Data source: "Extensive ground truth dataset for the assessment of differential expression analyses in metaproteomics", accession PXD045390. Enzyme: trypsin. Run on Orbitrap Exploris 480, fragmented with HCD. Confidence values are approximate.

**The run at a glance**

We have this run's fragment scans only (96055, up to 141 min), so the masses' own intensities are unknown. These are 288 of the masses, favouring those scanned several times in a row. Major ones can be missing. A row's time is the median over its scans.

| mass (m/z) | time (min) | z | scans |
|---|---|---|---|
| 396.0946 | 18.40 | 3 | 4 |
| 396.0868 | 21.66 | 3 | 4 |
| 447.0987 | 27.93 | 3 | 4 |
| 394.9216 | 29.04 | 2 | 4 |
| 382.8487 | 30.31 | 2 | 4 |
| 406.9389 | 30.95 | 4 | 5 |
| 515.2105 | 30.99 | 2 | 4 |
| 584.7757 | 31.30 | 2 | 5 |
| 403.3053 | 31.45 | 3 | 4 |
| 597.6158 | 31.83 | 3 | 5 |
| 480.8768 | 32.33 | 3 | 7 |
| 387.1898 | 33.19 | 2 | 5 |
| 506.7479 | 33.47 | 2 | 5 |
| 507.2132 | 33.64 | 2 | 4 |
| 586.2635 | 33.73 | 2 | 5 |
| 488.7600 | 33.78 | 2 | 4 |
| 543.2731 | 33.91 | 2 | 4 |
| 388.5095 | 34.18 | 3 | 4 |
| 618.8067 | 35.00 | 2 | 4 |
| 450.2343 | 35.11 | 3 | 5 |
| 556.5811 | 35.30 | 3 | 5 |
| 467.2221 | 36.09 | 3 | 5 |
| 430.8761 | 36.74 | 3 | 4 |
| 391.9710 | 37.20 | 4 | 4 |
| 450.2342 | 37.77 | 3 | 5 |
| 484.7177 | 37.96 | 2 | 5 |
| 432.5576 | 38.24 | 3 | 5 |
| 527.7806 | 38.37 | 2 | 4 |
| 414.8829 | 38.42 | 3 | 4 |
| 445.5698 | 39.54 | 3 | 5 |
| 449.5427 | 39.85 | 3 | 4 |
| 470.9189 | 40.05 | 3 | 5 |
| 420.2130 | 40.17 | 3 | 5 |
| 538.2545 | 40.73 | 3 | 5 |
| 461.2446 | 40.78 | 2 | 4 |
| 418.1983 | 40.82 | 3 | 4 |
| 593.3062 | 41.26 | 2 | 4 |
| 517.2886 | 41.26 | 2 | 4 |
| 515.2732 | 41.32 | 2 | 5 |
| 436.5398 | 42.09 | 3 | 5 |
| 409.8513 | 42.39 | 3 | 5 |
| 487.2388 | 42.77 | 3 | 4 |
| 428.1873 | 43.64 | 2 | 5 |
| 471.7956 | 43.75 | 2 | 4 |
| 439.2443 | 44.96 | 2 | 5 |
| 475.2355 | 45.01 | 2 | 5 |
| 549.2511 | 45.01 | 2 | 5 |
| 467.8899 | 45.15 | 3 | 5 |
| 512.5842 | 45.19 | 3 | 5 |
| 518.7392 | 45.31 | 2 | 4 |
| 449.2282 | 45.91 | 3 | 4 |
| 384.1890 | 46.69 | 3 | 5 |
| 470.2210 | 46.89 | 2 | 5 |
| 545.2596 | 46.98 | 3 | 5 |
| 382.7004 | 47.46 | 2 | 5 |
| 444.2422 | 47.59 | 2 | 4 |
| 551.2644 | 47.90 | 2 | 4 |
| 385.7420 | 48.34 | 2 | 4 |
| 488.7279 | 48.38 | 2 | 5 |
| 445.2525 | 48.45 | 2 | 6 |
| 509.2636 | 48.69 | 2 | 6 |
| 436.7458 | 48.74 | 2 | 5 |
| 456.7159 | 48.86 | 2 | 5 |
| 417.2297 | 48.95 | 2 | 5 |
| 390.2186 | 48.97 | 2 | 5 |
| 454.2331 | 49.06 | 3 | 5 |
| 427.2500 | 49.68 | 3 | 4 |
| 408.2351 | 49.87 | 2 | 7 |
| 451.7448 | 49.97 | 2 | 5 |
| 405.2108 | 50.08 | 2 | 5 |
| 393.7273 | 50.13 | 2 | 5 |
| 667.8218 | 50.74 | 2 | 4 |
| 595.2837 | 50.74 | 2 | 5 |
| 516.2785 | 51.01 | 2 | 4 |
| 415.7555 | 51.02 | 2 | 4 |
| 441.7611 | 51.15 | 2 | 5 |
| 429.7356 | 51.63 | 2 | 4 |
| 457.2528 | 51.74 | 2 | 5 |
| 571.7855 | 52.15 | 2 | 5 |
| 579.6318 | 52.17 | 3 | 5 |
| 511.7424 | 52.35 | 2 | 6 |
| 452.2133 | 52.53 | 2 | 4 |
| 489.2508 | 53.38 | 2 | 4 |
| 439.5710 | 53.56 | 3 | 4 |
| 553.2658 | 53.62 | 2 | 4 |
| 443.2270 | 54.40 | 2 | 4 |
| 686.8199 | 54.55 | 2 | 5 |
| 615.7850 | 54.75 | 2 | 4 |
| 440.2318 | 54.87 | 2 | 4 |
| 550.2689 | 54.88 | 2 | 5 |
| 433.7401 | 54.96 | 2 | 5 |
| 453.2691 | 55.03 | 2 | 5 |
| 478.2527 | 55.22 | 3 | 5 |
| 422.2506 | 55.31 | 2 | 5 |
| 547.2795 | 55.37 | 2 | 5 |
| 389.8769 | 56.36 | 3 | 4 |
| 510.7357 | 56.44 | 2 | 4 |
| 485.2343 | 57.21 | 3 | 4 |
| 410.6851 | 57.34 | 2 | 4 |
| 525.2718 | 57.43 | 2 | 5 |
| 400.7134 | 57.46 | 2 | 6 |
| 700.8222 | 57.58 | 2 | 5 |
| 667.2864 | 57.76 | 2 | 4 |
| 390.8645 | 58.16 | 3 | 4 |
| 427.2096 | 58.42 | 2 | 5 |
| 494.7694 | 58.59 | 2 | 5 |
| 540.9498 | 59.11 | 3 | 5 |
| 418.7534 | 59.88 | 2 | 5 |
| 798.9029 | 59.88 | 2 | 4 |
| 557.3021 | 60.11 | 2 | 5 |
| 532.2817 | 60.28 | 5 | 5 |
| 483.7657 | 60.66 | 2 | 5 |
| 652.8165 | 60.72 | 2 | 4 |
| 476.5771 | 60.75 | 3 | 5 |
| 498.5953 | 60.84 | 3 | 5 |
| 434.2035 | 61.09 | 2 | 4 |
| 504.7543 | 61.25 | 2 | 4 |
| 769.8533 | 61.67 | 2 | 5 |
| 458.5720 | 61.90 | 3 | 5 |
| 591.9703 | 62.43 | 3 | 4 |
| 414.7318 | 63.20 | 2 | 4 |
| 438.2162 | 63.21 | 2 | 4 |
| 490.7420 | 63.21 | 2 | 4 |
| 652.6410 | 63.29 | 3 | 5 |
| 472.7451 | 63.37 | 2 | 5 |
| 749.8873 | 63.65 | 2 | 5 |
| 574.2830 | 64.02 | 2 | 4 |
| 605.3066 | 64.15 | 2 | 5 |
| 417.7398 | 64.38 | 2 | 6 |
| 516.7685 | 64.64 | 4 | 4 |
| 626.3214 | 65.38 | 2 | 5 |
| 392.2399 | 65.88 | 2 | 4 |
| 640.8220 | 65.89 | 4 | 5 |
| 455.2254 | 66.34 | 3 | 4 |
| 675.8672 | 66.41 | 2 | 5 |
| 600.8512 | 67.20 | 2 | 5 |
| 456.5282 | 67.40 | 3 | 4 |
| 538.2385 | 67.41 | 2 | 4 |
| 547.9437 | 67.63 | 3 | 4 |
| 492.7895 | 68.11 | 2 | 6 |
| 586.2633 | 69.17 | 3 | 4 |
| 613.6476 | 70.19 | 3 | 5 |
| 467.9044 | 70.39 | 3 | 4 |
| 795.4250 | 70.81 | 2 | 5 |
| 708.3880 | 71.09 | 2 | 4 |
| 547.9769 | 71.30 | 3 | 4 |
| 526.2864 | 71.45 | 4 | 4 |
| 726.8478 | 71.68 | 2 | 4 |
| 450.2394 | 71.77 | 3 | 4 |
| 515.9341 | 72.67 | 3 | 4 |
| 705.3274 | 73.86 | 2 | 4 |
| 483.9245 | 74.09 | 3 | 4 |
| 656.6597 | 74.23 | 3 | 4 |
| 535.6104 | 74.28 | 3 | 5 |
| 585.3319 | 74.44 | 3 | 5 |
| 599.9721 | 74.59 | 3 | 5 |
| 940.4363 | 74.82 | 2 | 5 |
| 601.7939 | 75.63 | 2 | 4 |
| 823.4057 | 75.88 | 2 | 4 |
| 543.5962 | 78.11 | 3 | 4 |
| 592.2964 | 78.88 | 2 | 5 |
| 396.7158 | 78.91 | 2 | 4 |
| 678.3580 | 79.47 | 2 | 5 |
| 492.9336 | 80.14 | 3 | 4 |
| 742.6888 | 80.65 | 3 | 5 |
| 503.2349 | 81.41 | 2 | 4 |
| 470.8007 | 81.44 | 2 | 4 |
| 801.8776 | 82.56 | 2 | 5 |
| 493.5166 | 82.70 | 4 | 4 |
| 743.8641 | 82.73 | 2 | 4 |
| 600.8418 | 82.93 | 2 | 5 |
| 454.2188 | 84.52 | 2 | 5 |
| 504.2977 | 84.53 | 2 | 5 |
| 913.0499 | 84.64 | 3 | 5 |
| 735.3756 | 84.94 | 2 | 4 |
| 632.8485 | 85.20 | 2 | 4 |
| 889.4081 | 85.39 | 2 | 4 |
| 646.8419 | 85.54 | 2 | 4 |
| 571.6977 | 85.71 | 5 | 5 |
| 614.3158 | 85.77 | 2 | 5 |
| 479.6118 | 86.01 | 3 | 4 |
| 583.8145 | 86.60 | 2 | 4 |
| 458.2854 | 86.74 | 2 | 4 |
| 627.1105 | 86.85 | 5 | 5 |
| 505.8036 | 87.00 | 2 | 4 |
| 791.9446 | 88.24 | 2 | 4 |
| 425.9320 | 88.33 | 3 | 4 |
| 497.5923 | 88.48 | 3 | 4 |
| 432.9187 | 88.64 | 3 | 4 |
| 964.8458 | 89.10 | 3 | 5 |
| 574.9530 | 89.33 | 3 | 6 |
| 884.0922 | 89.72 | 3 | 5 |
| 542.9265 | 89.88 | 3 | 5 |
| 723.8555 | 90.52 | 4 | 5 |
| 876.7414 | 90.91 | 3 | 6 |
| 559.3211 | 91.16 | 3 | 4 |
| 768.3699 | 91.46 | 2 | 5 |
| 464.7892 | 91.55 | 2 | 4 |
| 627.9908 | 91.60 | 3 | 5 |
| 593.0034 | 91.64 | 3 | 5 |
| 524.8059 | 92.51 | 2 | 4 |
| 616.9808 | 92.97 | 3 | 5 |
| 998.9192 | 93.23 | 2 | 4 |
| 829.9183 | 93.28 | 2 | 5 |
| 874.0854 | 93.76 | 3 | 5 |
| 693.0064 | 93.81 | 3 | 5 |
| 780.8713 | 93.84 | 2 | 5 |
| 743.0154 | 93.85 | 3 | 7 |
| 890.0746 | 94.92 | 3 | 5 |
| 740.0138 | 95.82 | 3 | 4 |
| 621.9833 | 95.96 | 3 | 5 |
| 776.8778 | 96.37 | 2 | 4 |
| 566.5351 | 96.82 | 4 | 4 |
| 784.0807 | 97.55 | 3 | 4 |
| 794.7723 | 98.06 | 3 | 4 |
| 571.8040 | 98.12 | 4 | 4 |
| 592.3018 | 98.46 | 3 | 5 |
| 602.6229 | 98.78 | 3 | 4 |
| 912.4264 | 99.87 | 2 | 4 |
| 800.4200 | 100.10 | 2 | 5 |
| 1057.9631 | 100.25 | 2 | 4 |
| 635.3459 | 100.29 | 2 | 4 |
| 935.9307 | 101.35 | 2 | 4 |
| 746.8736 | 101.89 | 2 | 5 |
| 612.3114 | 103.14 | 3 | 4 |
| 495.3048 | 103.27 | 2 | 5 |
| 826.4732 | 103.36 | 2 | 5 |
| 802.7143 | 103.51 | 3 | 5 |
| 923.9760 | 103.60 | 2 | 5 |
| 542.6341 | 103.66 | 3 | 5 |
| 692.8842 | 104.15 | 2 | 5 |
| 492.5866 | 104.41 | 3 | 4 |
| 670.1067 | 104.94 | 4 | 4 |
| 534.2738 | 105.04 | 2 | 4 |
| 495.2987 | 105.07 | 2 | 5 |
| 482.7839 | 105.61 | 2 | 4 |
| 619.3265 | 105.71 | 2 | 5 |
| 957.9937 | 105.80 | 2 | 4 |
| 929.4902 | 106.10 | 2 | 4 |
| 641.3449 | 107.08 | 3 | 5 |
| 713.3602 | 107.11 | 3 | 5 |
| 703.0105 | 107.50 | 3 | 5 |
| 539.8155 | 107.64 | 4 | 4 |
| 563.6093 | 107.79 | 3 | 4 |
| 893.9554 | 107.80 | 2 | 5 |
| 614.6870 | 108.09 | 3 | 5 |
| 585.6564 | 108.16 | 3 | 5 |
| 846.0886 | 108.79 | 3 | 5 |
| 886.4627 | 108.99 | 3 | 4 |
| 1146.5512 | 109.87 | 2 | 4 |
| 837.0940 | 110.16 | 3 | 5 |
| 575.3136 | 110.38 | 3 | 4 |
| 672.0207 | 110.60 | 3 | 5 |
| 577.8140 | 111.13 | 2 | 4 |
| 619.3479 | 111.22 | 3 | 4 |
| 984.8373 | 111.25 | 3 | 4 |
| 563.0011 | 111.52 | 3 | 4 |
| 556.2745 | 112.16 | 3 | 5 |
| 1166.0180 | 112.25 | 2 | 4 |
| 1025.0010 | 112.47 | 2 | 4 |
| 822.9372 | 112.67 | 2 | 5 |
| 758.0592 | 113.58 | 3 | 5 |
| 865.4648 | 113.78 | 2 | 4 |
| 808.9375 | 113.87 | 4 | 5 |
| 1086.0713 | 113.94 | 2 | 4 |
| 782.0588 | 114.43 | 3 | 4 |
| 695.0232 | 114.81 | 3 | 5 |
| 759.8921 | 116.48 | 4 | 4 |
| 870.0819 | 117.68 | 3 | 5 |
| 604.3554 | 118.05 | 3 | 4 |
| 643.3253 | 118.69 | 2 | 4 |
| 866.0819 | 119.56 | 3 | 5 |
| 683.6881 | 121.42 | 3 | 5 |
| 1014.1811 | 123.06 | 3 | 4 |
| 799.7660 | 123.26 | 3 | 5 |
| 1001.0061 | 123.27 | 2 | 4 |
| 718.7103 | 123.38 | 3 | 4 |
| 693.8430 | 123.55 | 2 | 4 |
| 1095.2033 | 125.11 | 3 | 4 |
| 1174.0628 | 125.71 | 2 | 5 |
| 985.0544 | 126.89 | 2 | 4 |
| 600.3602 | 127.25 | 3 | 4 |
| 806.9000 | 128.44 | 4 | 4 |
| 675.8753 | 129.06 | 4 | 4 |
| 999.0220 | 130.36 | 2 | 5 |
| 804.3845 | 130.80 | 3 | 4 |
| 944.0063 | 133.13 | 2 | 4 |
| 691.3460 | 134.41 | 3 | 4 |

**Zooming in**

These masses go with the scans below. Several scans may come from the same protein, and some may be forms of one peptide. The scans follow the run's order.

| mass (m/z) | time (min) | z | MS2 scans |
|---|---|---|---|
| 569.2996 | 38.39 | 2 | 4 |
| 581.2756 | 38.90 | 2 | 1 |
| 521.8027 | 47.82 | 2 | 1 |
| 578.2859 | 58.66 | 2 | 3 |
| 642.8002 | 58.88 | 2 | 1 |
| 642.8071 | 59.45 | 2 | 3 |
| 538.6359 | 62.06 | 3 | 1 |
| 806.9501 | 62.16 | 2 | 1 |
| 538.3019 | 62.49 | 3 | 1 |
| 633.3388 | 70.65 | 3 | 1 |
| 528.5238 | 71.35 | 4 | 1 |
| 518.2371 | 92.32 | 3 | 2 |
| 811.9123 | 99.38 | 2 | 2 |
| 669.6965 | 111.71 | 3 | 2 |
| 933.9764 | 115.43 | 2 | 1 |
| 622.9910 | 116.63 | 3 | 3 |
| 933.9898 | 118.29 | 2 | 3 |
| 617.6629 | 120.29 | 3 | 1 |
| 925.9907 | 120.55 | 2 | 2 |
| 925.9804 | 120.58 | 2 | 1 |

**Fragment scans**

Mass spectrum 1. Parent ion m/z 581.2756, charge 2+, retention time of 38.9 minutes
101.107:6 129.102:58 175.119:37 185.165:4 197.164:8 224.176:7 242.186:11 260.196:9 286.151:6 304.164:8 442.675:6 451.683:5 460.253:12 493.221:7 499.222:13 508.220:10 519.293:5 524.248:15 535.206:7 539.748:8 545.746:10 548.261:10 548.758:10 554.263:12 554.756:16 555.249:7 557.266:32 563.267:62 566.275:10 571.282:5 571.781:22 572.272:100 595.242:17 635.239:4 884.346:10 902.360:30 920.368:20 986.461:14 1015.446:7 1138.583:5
Peak labels: {"y1 +R": 175.12, "y2 +E": 304.16, "y4 +GV": 460.25, "y8": 920.37, "b2 +KI": 242.19, "y2-H2O": 286.15, "y5-H2O": 595.24, "y8-H2O": 902.36, "y8-H2O++": 451.68, "y9-H2O": 1015.45, "y9-H2O++": 508.22, "b2-H2O": 224.18, "a1": 101.11, "precursor-H2O++": 572.27}
Ranking:
* KISYGEGVER and an aluminium ion in place of three protons (+23.958 Da), position not fixed by the fragments	40%
* none of these	60%
From: Large ribosomal subunit protein bL19 (rplS, Q1MAK2, Rhizobium johnstonii), if the peptide is right

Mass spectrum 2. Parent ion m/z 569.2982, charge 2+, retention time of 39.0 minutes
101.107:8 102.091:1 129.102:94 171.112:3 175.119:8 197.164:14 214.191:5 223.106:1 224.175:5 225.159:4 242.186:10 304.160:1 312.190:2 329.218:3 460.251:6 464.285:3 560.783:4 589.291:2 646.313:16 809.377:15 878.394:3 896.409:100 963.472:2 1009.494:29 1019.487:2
Peak labels: {"y1 +R": 175.12, "y2 +E": 304.16, "y4 +GV": 460.25, "y5 +E": 589.29, "y6 +G": 646.31, "y7 +Y": 809.38, "y8 +S": 896.41, "y9 +I": 1009.49, "b2 +KI": 242.19, "b3 +S": 329.22, "b9": 963.47, "y8-H2O": 878.39, "b2-H2O": 224.18, "b2-NH3": 225.16, "b3-NH3": 312.19, "a1": 101.11, "a2": 214.19, "precursor-NH3++": 560.78}
Ranking:
* KISYGEGVER	99%
From: Large ribosomal subunit protein bL19 (rplS, Q1MAK2, Rhizobium johnstonii)

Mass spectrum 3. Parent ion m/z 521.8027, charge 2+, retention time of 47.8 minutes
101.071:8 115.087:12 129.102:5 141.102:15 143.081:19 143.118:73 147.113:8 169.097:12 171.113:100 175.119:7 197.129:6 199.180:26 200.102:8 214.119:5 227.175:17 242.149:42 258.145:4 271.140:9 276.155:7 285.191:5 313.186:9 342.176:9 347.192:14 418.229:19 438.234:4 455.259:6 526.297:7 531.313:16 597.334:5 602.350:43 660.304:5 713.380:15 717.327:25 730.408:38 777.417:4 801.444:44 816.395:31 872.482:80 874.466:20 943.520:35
Peak labels: {"y1 +K": 147.11, "y2 +E": 276.16, "y3 +A": 347.19, "y4 +A": 418.23, "y5 +L": 531.31, "y6 +A": 602.35, "y7 +Q": 730.41, "y8 +A": 801.44, "y9 +A": 872.48, "y10 +A": 943.52, "b2 +VA": 171.11, "b3 +A": 242.15, "b4 +A": 313.19, "y1-H2O": 129.10, "y2-H2O": 258.15, "y7-NH3": 713.38, "a2": 143.12, "a4": 285.19, "int AA-CO": 115.09, "int AA": 143.08, "int AQ": 200.10, "int AAA": 214.12, "int AAQ": 271.14, "int AAAQ": 342.18, "immonium Q": 101.07}
Ranking:
* VAAAQALAAEK	90%
From: Large ribosomal subunit protein bL19 (rplS, Q1MAK2, Rhizobium johnstonii)

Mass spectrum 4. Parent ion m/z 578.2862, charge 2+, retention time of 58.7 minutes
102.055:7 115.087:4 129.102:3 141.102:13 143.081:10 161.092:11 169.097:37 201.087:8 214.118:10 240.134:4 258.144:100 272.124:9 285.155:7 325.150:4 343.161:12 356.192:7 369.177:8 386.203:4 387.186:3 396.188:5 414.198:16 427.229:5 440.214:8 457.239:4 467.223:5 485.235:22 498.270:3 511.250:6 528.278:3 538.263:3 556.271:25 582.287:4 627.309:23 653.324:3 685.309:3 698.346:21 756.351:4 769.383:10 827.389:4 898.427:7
Peak labels: {"y2 +AA": 161.09, "y3 +P": 258.14, "y4 +E": 387.19, "b2 +AA": 143.08, "b3 +A": 214.12, "b4 +E": 343.16, "b5 +A": 414.20, "b6 +A": 485.24, "b7 +A": 556.27, "b8 +A": 627.31, "b9 +A": 698.35, "b10 +A": 769.38, "b11 +E": 898.43, "y3-H2O": 240.13, "y4-H2O": 369.18, "y5-H2O": 440.21, "y6-H2O": 511.25, "y7-H2O": 582.29, "y8-H2O": 653.32, "b4-H2O": 325.15, "b5-H2O": 396.19, "b6-H2O": 467.22, "b7-H2O": 538.26, "a2": 115.09, "a5": 386.20, "a6": 457.24, "a7": 528.28, "int PA-CO": 141.10, "int PA": 169.10, "int AE": 201.09, "int AAE": 272.12, "int AAAA": 285.16, "immonium E": 102.06}
Ranking:
* AAAEAAAAAAEPAA	99%
From: Large ribosomal subunit protein bL19 (rplS, Q1MAK2, Rhizobium johnstonii)

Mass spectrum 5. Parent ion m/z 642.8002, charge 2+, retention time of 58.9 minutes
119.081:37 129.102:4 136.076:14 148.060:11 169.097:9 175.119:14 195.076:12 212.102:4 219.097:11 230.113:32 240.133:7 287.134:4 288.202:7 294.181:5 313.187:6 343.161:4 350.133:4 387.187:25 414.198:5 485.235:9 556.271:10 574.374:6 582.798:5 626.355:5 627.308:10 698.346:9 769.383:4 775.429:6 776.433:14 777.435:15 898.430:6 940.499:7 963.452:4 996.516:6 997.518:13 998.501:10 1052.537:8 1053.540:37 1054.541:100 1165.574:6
Compared with scan 4, this peptide measures about 129.03 Da heavier. Shared peaks include that scan's b4, b5, b6, b7, b8, b9, b10 and b11.
Peak labels: {"y1 +E": 148.06, "y2 +A": 219.10, "y4 +PA": 387.19, "b4": 343.16, "b5 +A": 414.20, "b6 +A": 485.24, "b7 +A": 556.27, "b8 +A": 627.31, "b9 +A": 698.35, "b10 +A": 769.38, "b11 +E": 898.43, "int PAA": 240.13}
Ranking:
* AAAEAAAAAAEPAAE	90%
From: Large ribosomal subunit protein bL19 (rplS, Q1MAK2, Rhizobium johnstonii)

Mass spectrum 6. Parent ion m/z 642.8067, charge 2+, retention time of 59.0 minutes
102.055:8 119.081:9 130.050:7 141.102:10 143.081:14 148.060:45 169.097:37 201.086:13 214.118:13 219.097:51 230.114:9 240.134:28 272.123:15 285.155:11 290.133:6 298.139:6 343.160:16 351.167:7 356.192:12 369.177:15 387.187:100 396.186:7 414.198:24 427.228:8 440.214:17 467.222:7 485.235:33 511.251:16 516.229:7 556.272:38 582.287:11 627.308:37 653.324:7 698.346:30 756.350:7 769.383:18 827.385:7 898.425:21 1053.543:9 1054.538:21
The same precursor as scan 5 and at about the same time. The peaks in common include scan 5's b7, b8, b9, b10, b11, y1, y2 and y4.
Peak labels: {"y1 +E": 148.06, "y2 +A": 219.10, "y3 +A": 290.13, "y4 +P": 387.19, "y5 +E": 516.23, "b2 +AA": 143.08, "b3 +A": 214.12, "b4 +E": 343.16, "b5 +A": 414.20, "b6 +A": 485.24, "b7 +A": 556.27, "b8 +A": 627.31, "b9 +A": 698.35, "b10 +A": 769.38, "b11 +E": 898.43, "y1-H2O": 130.05, "y2-H2O": 201.09, "y3-H2O": 272.12, "y4-H2O": 369.18, "b5-H2O": 396.19, "b6-H2O": 467.22, "int PA-CO": 141.10, "int PA": 169.10, "int PAA": 240.13, "int AAAA": 285.16, "int AEP": 298.14, "immonium E": 102.06}
Ranking:
* AAAEAAAAAAEPAAE	99%
From: Large ribosomal subunit protein bL19 (rplS, Q1MAK2, Rhizobium johnstonii)

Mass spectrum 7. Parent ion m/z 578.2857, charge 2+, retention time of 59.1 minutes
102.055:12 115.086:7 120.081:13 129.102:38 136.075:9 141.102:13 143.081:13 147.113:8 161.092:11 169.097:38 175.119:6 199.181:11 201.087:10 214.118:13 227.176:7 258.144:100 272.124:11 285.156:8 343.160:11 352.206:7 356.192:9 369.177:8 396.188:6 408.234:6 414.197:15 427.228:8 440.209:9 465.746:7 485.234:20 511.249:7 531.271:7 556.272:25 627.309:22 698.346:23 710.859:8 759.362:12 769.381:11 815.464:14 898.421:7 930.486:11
The same precursor as scan 4 and at about the same time. Recurring here: that scan's b6, b7, b8, b9, b10, b11, y2 and y3.
Peak labels: {"y2 +AA": 161.09, "y3 +P": 258.14, "b2 +AA": 143.08, "b3 +A": 214.12, "b4 +E": 343.16, "b5 +A": 414.20, "b6 +A": 485.23, "b7 +A": 556.27, "b8 +A": 627.31, "b9 +A": 698.35, "b10 +A": 769.38, "b11 +E": 898.42, "y4-H2O": 369.18, "y5-H2O": 440.21, "y6-H2O": 511.25, "b5-H2O": 396.19, "a2": 115.09, "int PA-CO": 141.10, "int PA": 169.10, "int AE": 201.09, "int AAE": 272.12, "int AAAA": 285.16, "immonium E": 102.06}
Ranking:
* AAAEAAAAAAEPAA	99%
From: Large ribosomal subunit protein bL19 (rplS, Q1MAK2, Rhizobium johnstonii)

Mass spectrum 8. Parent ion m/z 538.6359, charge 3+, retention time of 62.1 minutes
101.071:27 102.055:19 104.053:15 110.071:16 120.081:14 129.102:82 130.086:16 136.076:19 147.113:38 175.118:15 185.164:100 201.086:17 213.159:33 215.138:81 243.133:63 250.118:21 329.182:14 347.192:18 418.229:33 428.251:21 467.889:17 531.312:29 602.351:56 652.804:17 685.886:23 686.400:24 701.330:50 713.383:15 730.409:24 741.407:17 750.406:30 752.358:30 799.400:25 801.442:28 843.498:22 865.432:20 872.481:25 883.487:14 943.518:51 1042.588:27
Peak labels: {"y1 +K": 147.11, "y3 +AE": 347.19, "y4 +A": 418.23, "y5 +L": 531.31, "y6 +A": 602.35, "y7 +Q": 730.41, "y8 +A": 801.44, "y9 +A": 872.48, "y10 +A": 943.52, "y11 +V": 1042.59, "y14++ +AEK": 685.89, "y15++ +E": 750.41, "b2 +IE": 243.13, "b7": 741.41, "b9 +AA": 883.49, "y1-H2O": 129.10, "y1-NH3": 130.09, "y3-H2O": 329.18, "y7-NH3": 713.38, "a2": 215.14, "int EA": 201.09, "int AEKV": 428.25, "immonium Q": 101.07, "immonium E": 102.06}
Ranking:
* IEAEKVAAAQALAAEK at M+1	99%
From: Large ribosomal subunit protein bL19 (rplS, Q1MAK2, Rhizobium johnstonii)

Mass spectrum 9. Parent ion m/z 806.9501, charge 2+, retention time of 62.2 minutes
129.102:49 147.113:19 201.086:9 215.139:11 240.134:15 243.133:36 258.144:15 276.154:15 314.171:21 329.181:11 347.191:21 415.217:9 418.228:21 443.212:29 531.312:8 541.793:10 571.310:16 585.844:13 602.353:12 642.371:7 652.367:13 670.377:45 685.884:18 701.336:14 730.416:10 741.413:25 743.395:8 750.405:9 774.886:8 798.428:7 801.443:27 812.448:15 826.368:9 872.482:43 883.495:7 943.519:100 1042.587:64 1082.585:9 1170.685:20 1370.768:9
Compared with scan 3, this peptide measures about 570.29 Da heavier. Shared peaks include scan 3's y3, y4, y5, y6, y7, y8, y9 and y10. Shifted by that mass: that scan's b2 to 741.41 (b7 here), b3 to 812.45 (b8 here), b4 to 883.50 (b9 here).
Peak labels: {"y1 +K": 147.11, "y2 +E": 276.15, "y3 +A": 347.19, "y4 +A": 418.23, "y5 +L": 531.31, "y6 +A": 602.35, "y7 +Q": 730.42, "y8 +A": 801.44, "y9 +A": 872.48, "y10 +A": 943.52, "y11 +V": 1042.59, "y12 +K": 1170.69, "y12++": 585.84, "y14 +AE": 1370.77, "y14++": 685.88, "y15++ +E": 750.41, "b2 +IE": 243.13, "b3 +A": 314.17, "b4 +E": 443.21, "b5 +K": 571.31, "b6 +V": 670.38, "b7 +A": 741.41, "b8 +A": 812.45, "b9 +A": 883.50, "b11 +QA": 1082.59, "b11++": 541.79, "y1-H2O": 129.10, "y2-H2O": 258.14, "y3-H2O": 329.18, "b6-H2O": 652.37, "a2": 215.14, "a4": 415.22, "precursor-NH3++": 798.43, "int EA": 201.09}
Ranking:
* IEAEKVAAAQALAAEK	99%
From: Large ribosomal subunit protein bL19 (rplS, Q1MAK2, Rhizobium johnstonii)

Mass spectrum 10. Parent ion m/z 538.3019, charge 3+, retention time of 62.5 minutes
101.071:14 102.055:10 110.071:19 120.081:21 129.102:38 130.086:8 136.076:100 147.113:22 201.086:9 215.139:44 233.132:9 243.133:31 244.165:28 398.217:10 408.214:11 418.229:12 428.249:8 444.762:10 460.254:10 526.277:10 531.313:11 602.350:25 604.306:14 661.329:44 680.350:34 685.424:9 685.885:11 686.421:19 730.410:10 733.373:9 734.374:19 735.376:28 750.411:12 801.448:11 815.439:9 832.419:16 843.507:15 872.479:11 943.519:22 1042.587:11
The same neutral mass as scan 9, in a different charge state and at about the same time. Recurring here: scan 9's y6, y7, y8, y9, y10, y11, y14++ and y15++.
Peak labels: {"y1 +K": 147.11, "y4 +AAE": 418.23, "y5 +L": 531.31, "y6 +A": 602.35, "y7 +Q": 730.41, "y8 +A": 801.45, "y9 +A": 872.48, "y10 +A": 943.52, "y11 +V": 1042.59, "y14++ +AEK": 685.89, "y15++ +E": 750.41, "b2 +IE": 243.13, "y1-H2O": 129.10, "y1-NH3": 130.09, "b8-NH3++": 398.22, "a2": 215.14, "int AEKV": 428.25, "immonium Q": 101.07, "immonium E": 102.06}
Ranking:
* IEAEKVAAAQALAAEK	99%
From: Large ribosomal subunit protein bL19 (rplS, Q1MAK2, Rhizobium johnstonii)

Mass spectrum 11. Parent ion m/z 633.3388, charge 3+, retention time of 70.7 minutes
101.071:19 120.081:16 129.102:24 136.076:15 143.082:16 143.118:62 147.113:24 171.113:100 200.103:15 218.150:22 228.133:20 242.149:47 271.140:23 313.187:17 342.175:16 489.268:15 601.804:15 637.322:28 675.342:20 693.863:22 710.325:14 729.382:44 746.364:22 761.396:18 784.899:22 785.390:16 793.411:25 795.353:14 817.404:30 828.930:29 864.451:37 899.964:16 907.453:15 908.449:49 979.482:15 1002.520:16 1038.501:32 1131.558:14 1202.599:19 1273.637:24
Relative to scan 3, the neutral mass is about 855.40 Da heavier. The peaks in common include that scan's b2, b3, b4 and y1. Shifted by that mass: that scan's y2 to 1131.56 (y11 here), y3 to 1202.60 (y12 here), y4 to 1273.64 (y13 here).
Peak labels: {"y1 +K": 147.11, "y2 +A": 218.15, "y5 +AAE": 489.27, "y8 +AAD": 746.36, "y9 +A": 817.40, "y10 +K[+57.0215]": 1002.52, "y11 +E": 1131.56, "y12 +A": 1202.60, "y12++": 601.80, "y13 +A": 1273.64, "y13++": 637.32, "y14++ +L": 693.86, "y15++ +A": 729.38, "y16++ +Q": 793.41, "y17++ +A": 828.93, "y18++ +A": 864.45, "y19++ +A": 899.96, "b2 +VA": 171.11, "b3 +A": 242.15, "b4 +A": 313.19, "y1-H2O": 129.10, "y16-NH3++": 784.90, "a2": 143.12, "int AA": 143.08, "int AQ": 200.10, "int AAQ": 271.14, "int AAAQ": 342.18, "immonium Q": 101.07}
Ranking:
* VAAAQALAAEK[+57.0215]AAADAAEAK	90%
From: Large ribosomal subunit protein bL19 (rplS, Q1MAK2, Rhizobium johnstonii)

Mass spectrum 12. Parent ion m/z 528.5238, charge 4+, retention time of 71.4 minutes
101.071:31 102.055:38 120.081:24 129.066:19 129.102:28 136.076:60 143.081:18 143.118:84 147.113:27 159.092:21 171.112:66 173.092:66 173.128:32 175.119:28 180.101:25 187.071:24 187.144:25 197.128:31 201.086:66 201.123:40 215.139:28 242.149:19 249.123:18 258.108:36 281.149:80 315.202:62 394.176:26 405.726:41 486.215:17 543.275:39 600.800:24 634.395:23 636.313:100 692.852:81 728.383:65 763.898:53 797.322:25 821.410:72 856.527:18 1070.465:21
Peak labels: {"y1 +R": 175.12, "y10++": 600.80, "y11++ +A": 636.31, "y13++ +AI": 728.38, "y14++ +A": 763.90, "y15++ +D": 821.41, "b2 +VA": 171.11, "b3 +A": 242.15, "a2": 143.12, "int AAD": 258.11, "immonium E": 102.06}
Ranking:
* VAADLDAAIADAEKRPEAER	90%
From: Hemin-binding component of ABC transporter (hmuT, Q1MCZ3, Rhizobium johnstonii)

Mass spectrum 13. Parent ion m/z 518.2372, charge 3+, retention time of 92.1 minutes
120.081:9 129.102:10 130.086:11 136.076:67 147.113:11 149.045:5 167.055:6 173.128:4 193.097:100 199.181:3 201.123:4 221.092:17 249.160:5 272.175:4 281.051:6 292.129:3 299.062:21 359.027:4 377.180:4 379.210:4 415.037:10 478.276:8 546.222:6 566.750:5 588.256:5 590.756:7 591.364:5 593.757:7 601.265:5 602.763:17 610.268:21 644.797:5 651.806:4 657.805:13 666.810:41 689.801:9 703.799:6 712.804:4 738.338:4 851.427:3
Peak labels: none
Ranking: unidentified

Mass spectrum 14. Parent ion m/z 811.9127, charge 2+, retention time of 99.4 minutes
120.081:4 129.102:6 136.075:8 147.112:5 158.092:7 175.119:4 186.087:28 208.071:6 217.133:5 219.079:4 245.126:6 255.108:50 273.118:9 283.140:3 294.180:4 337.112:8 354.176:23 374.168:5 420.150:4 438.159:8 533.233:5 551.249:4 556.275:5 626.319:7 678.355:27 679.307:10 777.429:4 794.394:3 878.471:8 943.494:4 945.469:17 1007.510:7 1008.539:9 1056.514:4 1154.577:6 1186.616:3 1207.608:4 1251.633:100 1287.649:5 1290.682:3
Peak labels: {"y1 +R": 175.12, "y6": 678.36, "y7 +V": 777.43, "y8 +T": 878.47, "y9 +E": 1007.51, "y10 +F": 1154.58, "y11 +P": 1251.63, "y11++": 626.32, "b2 +NA": 186.09, "b3 +S": 273.12, "b9": 945.47, "b3-H2O": 255.11, "b4-H2O": 354.18, "a2": 158.09, "a3": 245.13, "int PFE": 374.17, "immonium F": 120.08}
Ranking:
* NASVPFETVPSAFTR	99%
From: Hemin-binding component of ABC transporter (hmuT, Q1MCZ3, Rhizobium johnstonii)

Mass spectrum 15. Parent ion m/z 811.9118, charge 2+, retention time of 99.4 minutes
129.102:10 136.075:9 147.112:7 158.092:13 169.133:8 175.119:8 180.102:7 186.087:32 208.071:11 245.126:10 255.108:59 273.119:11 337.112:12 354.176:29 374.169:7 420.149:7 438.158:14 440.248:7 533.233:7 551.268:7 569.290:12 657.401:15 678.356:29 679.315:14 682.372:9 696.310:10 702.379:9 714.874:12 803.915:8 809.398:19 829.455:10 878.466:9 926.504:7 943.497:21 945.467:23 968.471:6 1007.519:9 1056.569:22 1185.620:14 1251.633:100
The same precursor as scan 14 and at about the same time. Recurring here: scan 14's b2, b3, b9, y1, y6, y8, y9 and y11.
Peak labels: {"y1 +R": 175.12, "y6": 678.36, "y8 +TV": 878.47, "y9 +E": 1007.52, "y11 +PF": 1251.63, "b2 +NA": 186.09, "b3 +S": 273.12, "b9": 945.47, "b3-H2O": 255.11, "b4-H2O": 354.18, "a2": 158.09, "a3": 245.13, "int PFE": 374.17}
Ranking:
* NASVPFETVPSAFTR	99%
From: Hemin-binding component of ABC transporter (hmuT, Q1MCZ3, Rhizobium johnstonii)

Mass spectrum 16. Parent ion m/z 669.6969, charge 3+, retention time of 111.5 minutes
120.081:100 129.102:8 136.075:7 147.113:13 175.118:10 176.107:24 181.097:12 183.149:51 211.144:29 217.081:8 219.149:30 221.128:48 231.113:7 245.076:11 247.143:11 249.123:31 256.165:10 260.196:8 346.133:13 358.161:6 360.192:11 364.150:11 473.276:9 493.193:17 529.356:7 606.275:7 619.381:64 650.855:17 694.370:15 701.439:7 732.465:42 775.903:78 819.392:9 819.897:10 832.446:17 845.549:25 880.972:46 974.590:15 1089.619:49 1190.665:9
Peak labels: {"y1 +R": 175.12, "y4 +VVR": 529.36, "y11++": 650.86, "y12++ +S": 694.37, "y13++ +Y": 775.90, "y14++ +I": 832.45, "y15++ +P": 880.97, "b2 +VF": 247.14, "a2": 219.15, "immonium F": 120.08, "immonium Y": 136.08}
Ranking:
* VFPIYSPMIESVDVVRR	90%
From: Large ribosomal subunit protein bL19 (rplS, Q1MAK2, Rhizobium johnstonii)
Likely also present: FTDEIIPYVIK, charge 2, m/z 669.37; its peaks: y1 147.11, b2 249.12, y2 260.20, b3 364.15, b4 493.19, b5 606.28, y5 619.38, y6 732.47, y7 845.55, y8 974.59, y9 1089.62, y10 1190.67

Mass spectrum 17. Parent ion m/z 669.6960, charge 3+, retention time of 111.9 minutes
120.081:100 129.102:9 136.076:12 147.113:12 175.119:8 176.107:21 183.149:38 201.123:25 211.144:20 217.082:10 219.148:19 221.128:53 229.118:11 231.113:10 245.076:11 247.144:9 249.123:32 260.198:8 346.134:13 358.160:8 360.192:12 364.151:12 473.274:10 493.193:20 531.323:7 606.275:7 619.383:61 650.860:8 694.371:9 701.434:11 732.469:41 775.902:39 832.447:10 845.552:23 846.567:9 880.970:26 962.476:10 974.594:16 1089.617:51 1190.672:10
Same precursor as scan 16 and at about the same time. The peaks in common include that scan's b2, y1, y11++, y12++, y13++, y14++ and y15++.
Peak labels: {"y1 +R": 175.12, "y11++": 650.86, "y12++ +S": 694.37, "y13++ +Y": 775.90, "y14++ +I": 832.45, "y15++ +P": 880.97, "b2 +VF": 247.14, "a2": 219.15, "immonium F": 120.08, "immonium Y": 136.08}
Ranking:
* VFPIYSPMIESVDVVRR	90%
From: Large ribosomal subunit protein bL19 (rplS, Q1MAK2, Rhizobium johnstonii)
Likely also present: FTDEIIPYVIK, charge 2, m/z 669.37; its peaks: y1 147.11, b2 249.12, y2 260.20, b3 364.15, b4 493.19, b5 606.28, y5 619.38, y6 732.47, y7 845.55, y8 974.59, y9 1089.62, y10 1190.67

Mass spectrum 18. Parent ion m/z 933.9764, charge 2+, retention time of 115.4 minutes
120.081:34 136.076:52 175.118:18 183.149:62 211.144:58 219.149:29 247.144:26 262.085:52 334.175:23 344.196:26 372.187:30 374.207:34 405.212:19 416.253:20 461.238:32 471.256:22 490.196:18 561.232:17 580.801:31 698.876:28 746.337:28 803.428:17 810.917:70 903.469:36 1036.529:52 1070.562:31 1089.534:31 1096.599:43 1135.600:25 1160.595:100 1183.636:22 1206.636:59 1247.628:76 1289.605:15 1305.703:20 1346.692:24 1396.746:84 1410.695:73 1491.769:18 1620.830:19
Compared with scan 17, the neutral mass is about 140.13 Da lighter. Shared peaks include scan 17's b2 and y1. Moved by the same mass, divided by the ion's charge: that scan's y11++ to 580.80 (y10++ here), y15++ to 810.92 (y14++ here).
Peak labels: {"y1 +R": 175.12, "y7": 803.43, "y10 +PM[+15.9949]I": 1160.60, "y10++": 580.80, "y11 +S": 1247.63, "y12 +Y": 1410.70, "y14 +PI": 1620.83, "y14++": 810.92, "b2 +VF": 247.14, "b3 +P": 344.20, "y4-NH3": 471.26, "y10-CH4SO": 1096.60, "y11-CH4SO": 1183.64, "y12-CH4SO": 1346.69, "a2": 219.15, "int PI-CO": 183.15, "int PI": 211.14, "int PIY": 374.21, "int PIYS": 461.24, "immonium F": 120.08, "immonium Y": 136.08}
Ranking:
* VFPIYSPM[+15.9949]IESVDVVR	90%
From: Large ribosomal subunit protein bL19 (rplS, Q1MAK2, Rhizobium johnstonii)
Likely also present: NM[+15.9949]LDAVAVGELFSSPTAK, charge 2, m/z 933.47; its peaks: b2 262.09, y4 416.25, b4 490.20, b5 561.23, y10 1036.53, y11 1135.60, y12 1206.64, y13 1305.70, y15 1491.77

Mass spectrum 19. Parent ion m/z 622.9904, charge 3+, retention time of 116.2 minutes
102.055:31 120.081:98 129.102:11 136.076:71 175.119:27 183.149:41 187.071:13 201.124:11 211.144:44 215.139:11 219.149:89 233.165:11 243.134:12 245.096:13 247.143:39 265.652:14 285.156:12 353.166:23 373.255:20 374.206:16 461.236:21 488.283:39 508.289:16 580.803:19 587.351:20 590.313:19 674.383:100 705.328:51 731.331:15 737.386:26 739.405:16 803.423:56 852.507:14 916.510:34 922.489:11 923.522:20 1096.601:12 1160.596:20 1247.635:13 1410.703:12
The same neutral mass as scan 18, in a different charge state. Recurring here: scan 18's b2, y1, y7, y10, y10++, y11 and y12.
Peak labels: {"y1 +R": 175.12, "y3 +VV": 373.26, "y4 +D": 488.28, "y5 +V": 587.35, "y6 +S": 674.38, "y7 +E": 803.42, "y8 +I": 916.51, "y10 +PM[+15.9949]": 1160.60, "y10++": 580.80, "y11 +S": 1247.64, "y12 +Y": 1410.70, "b2 +VF": 247.14, "y10-CH4SO": 1096.60, "a2": 219.15, "int PI-CO": 183.15, "int PI": 211.14, "int IE-CO": 215.14, "int IE": 243.13, "int PM[+15.9949]": 245.10, "int PIY": 374.21, "int PIYSPM[+15.9949]": 705.33, "immonium E": 102.06, "immonium F": 120.08, "immonium Y": 136.08}
Ranking:
* VFPIYSPM[+15.9949]IESVDVVR	99%
From: Large ribosomal subunit protein bL19 (rplS, Q1MAK2, Rhizobium johnstonii)

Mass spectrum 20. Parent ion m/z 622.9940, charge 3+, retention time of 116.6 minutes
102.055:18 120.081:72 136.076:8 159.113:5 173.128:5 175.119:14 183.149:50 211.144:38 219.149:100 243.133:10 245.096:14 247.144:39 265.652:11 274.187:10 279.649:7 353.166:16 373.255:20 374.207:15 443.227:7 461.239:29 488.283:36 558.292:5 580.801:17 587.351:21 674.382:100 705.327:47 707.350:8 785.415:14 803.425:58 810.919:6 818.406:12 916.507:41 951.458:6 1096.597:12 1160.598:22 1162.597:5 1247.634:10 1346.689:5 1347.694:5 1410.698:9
Same precursor as scan 19 and at about the same time. Shared peaks include scan 19's y5, y6, y7, y8, y10, y10++, y11 and y12.
Peak labels: {"y1 +R": 175.12, "y2 +V": 274.19, "y3 +V": 373.26, "y4 +D": 488.28, "y5 +V": 587.35, "y6 +S": 674.38, "y7 +E": 803.43, "y8 +I": 916.51, "y10 +PM[+15.9949]": 1160.60, "y10++": 580.80, "y11 +S": 1247.63, "y12 +Y": 1410.70, "y14++ +PI": 810.92, "b2 +VF": 247.14, "b8": 951.46, "y7-H2O": 785.42, "y10-CH4SO": 1096.60, "y12-CH4SO": 1346.69, "a2": 219.15, "int PI-CO": 183.15, "int PI": 211.14, "int IE": 243.13, "int PM[+15.9949]": 245.10, "int PIY": 374.21, "int PIYS": 461.24, "int PIYSP": 558.29, "int PIYSPM[+15.9949]": 705.33, "immonium E": 102.06, "immonium F": 120.08, "immonium Y": 136.08, "y12-CH4SO isotope": 1347.69}
Ranking:
* VFPIYSPM[+15.9949]IESVDVVR	99%
From: Large ribosomal subunit protein bL19 (rplS, Q1MAK2, Rhizobium johnstonii)

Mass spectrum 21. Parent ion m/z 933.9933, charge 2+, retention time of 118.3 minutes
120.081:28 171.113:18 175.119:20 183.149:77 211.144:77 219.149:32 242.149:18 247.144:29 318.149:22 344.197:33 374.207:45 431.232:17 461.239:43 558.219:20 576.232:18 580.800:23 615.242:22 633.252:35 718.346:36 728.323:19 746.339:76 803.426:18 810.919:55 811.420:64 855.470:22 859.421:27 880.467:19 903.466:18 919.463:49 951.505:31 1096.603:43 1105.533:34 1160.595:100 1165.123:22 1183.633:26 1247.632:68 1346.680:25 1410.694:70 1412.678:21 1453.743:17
The same neutral mass as scan 20, at another charge, but 2 min later. The peaks in common include scan 20's b2, y1, y7, y10, y10++, y11, y12 and y14++.
Peak labels: {"y1 +R": 175.12, "y7": 803.43, "y10 +PM[+15.9949]I": 1160.60, "y10++": 580.80, "y11 +S": 1247.63, "y12 +Y": 1410.69, "y14++ +PI": 810.92, "b2 +VF": 247.14, "b3 +P": 344.20, "y10-CH4SO": 1096.60, "y11-CH4SO": 1183.63, "a2": 219.15, "int PIY": 374.21, "int PIYS": 461.24, "immonium F": 120.08, "y14++ isotope": 811.42}
Ranking:
* VFPIYSPM[+15.9949]IESVDVVR	90%
From: Large ribosomal subunit protein bL19 (rplS, Q1MAK2, Rhizobium johnstonii)

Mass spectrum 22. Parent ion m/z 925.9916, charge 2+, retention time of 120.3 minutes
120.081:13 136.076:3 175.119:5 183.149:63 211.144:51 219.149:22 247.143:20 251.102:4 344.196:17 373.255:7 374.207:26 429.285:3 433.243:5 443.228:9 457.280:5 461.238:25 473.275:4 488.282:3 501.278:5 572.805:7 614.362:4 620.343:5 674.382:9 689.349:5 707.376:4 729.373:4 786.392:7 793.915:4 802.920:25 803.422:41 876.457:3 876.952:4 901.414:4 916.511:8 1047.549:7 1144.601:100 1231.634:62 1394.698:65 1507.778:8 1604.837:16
Relative to scan 18, this peptide measures about 15.97 Da lighter. The peaks in common include that scan's b2, b3, y1 and y7. Moved by the same mass, divided by the ion's charge: scan 18's y10 to 1144.60, y10++ to 572.81, y11 to 1231.63, y12 to 1394.70, y14 to 1604.84.
Peak labels: {"y1 +R": 175.12, "y3 +VV": 373.26, "y4 +D": 488.28, "y6 +SV": 674.38, "y7 +E": 803.42, "y8 +I": 916.51, "y9 +M": 1047.55, "y10 +P": 1144.60, "y10++": 572.81, "y11 +S": 1231.63, "y12 +Y": 1394.70, "y13 +I": 1507.78, "y14 +P": 1604.84, "y14++": 802.92, "y15++ +F": 876.46, "b2 +VF": 247.14, "b3 +P": 344.20, "b4 +I": 457.28, "b5 +Y": 620.34, "b6 +S": 707.38, "y7-NH3": 786.39, "y14-H2O++": 793.92, "a2": 219.15, "a4": 429.29, "int PI-CO": 183.15, "int PI": 211.14, "int YS": 251.10, "int PIY": 374.21, "int PIYS": 461.24, "immonium F": 120.08, "immonium Y": 136.08, "y15++ isotope": 876.95}
Ranking:
* VFPIYSPMIESVDVVR	99%
From: Large ribosomal subunit protein bL19 (rplS, Q1MAK2, Rhizobium johnstonii)

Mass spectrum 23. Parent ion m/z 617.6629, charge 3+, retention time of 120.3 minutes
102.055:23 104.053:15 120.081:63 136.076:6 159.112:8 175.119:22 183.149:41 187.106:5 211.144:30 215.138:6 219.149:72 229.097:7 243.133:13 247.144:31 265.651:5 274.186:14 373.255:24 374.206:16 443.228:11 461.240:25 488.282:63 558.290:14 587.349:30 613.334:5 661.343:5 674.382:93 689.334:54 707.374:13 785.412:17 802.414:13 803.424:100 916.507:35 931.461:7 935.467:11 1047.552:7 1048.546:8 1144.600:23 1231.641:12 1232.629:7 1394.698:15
The same neutral mass as scan 22, at another charge and at about the same time. The peaks in common include that scan's y4, y6, y7, y8, y9, y10, y11 and y12.
Peak labels: {"y1 +R": 175.12, "y2 +V": 274.19, "y3 +V": 373.26, "y4 +D": 488.28, "y5 +V": 587.35, "y6 +S": 674.38, "y7 +E": 803.42, "y8 +I": 916.51, "y9 +M": 1047.55, "y10 +P": 1144.60, "y11 +S": 1231.64, "y12 +Y": 1394.70, "b2 +VF": 247.14, "b6": 707.37, "b8 +PM": 935.47, "b9 +I": 1048.55, "y7-H2O": 785.41, "y12-NH3++": 689.33, "a2": 219.15, "int SV-CO": 159.11, "int PI-CO": 183.15, "int SV": 187.11, "int PI": 211.14, "int IE-CO": 215.14, "int IE": 243.13, "int PIY": 374.21, "int PIYS": 461.24, "int PIYSP": 558.29, "immonium E": 102.06, "immonium M": 104.05, "immonium F": 120.08, "immonium Y": 136.08}
Ranking:
* VFPIYSPMIESVDVVR	99%
From: Large ribosomal subunit protein bL19 (rplS, Q1MAK2, Rhizobium johnstonii)

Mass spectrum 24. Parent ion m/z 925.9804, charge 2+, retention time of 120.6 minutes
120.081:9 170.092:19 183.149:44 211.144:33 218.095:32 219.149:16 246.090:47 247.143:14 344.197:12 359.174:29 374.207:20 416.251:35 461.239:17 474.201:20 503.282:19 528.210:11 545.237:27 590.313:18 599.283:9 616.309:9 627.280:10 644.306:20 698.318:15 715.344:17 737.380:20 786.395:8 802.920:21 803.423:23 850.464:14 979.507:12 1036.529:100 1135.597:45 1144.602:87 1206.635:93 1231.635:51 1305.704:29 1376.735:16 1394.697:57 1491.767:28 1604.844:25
Peak labels: {"y4": 416.25, "y5 +S": 503.28, "y6 +S": 590.31, "y7 +F": 737.38, "y8 +L": 850.46, "y9 +E": 979.51, "y10 +G": 1036.53, "y11 +V": 1135.60, "y12 +A": 1206.64, "y13 +V": 1305.70, "y14 +A": 1376.74, "y15 +D": 1491.77, "y16 +L": 1604.84, "b2 +NM": 246.09, "b3 +L": 359.17, "b4 +D": 474.20, "b5 +A": 545.24, "b6 +V": 644.31, "b7 +A": 715.34, "b5-NH3": 528.21, "b6-NH3": 627.28, "b7-NH3": 698.32, "a2": 218.10, "a6": 616.31, "immonium F": 120.08}
Ranking:
* NMLDAVAVGELFSSPTAK at M+1	90%
From: PTS-dependent dihydroxyacetone kinase, dihydroxyacetone binding subunit (dhaK3, Q1MIG6, Rhizobium johnstonii)

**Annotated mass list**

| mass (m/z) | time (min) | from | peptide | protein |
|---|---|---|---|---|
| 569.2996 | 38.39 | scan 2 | KISYGEGVER | rplS |
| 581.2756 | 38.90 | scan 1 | KISYGEGVER + an aluminium ion in place of three protons (+23.958 Da) (site open) (only a guess) | rplS, if the peptide is right |
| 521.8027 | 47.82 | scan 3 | VAAAQALAAEK | rplS |
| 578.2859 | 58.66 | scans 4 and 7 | AAAEAAAAAAEPAA | rplS |
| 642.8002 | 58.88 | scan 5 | AAAEAAAAAAEPAAE | rplS |
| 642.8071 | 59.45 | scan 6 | AAAEAAAAAAEPAAE | rplS |
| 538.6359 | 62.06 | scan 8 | IEAEKVAAAQALAAEK at M+1 | rplS |
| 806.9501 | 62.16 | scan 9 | IEAEKVAAAQALAAEK | rplS |
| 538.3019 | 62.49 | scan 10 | IEAEKVAAAQALAAEK | rplS |
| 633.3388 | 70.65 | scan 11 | VAAAQALAAEK[+57.0215]AAADAAEAK | rplS |
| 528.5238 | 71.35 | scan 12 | VAADLDAAIADAEKRPEAER | hmuT |
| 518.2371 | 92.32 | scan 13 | not assigned | - |
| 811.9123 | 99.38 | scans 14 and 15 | NASVPFETVPSAFTR | hmuT |
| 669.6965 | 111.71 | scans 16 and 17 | VFPIYSPMIESVDVVRR | rplS |
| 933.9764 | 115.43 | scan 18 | VFPIYSPM[+15.9949]IESVDVVR | rplS |
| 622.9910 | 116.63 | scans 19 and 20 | VFPIYSPM[+15.9949]IESVDVVR | rplS |
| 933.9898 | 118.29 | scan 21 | VFPIYSPM[+15.9949]IESVDVVR | rplS |
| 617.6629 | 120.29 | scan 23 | VFPIYSPMIESVDVVR | rplS |
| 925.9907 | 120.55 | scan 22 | VFPIYSPMIESVDVVR | rplS |
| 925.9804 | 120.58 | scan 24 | NMLDAVAVGELFSSPTAK at M+1 | dhaK3 |

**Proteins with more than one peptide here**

- Scans 2, 3, 4, 5, 6, 7, 8, 9, 10, 11, 16, 17, 18, 19, 20, 21, 22 and 23: 8 peptides of Large ribosomal subunit protein bL19 (rplS, Q1MAK2, Rhizobium johnstonii). These scans cover residues 67-93 and 140-179 of its 179 residues. Scan 1 may belong here too.
- Scans 12, 14 and 15: 2 peptides of Hemin-binding component of ABC transporter (hmuT, Q1MCZ3, Rhizobium johnstonii). These scans cover residues 129-143 and 170-189 of its 309 residues.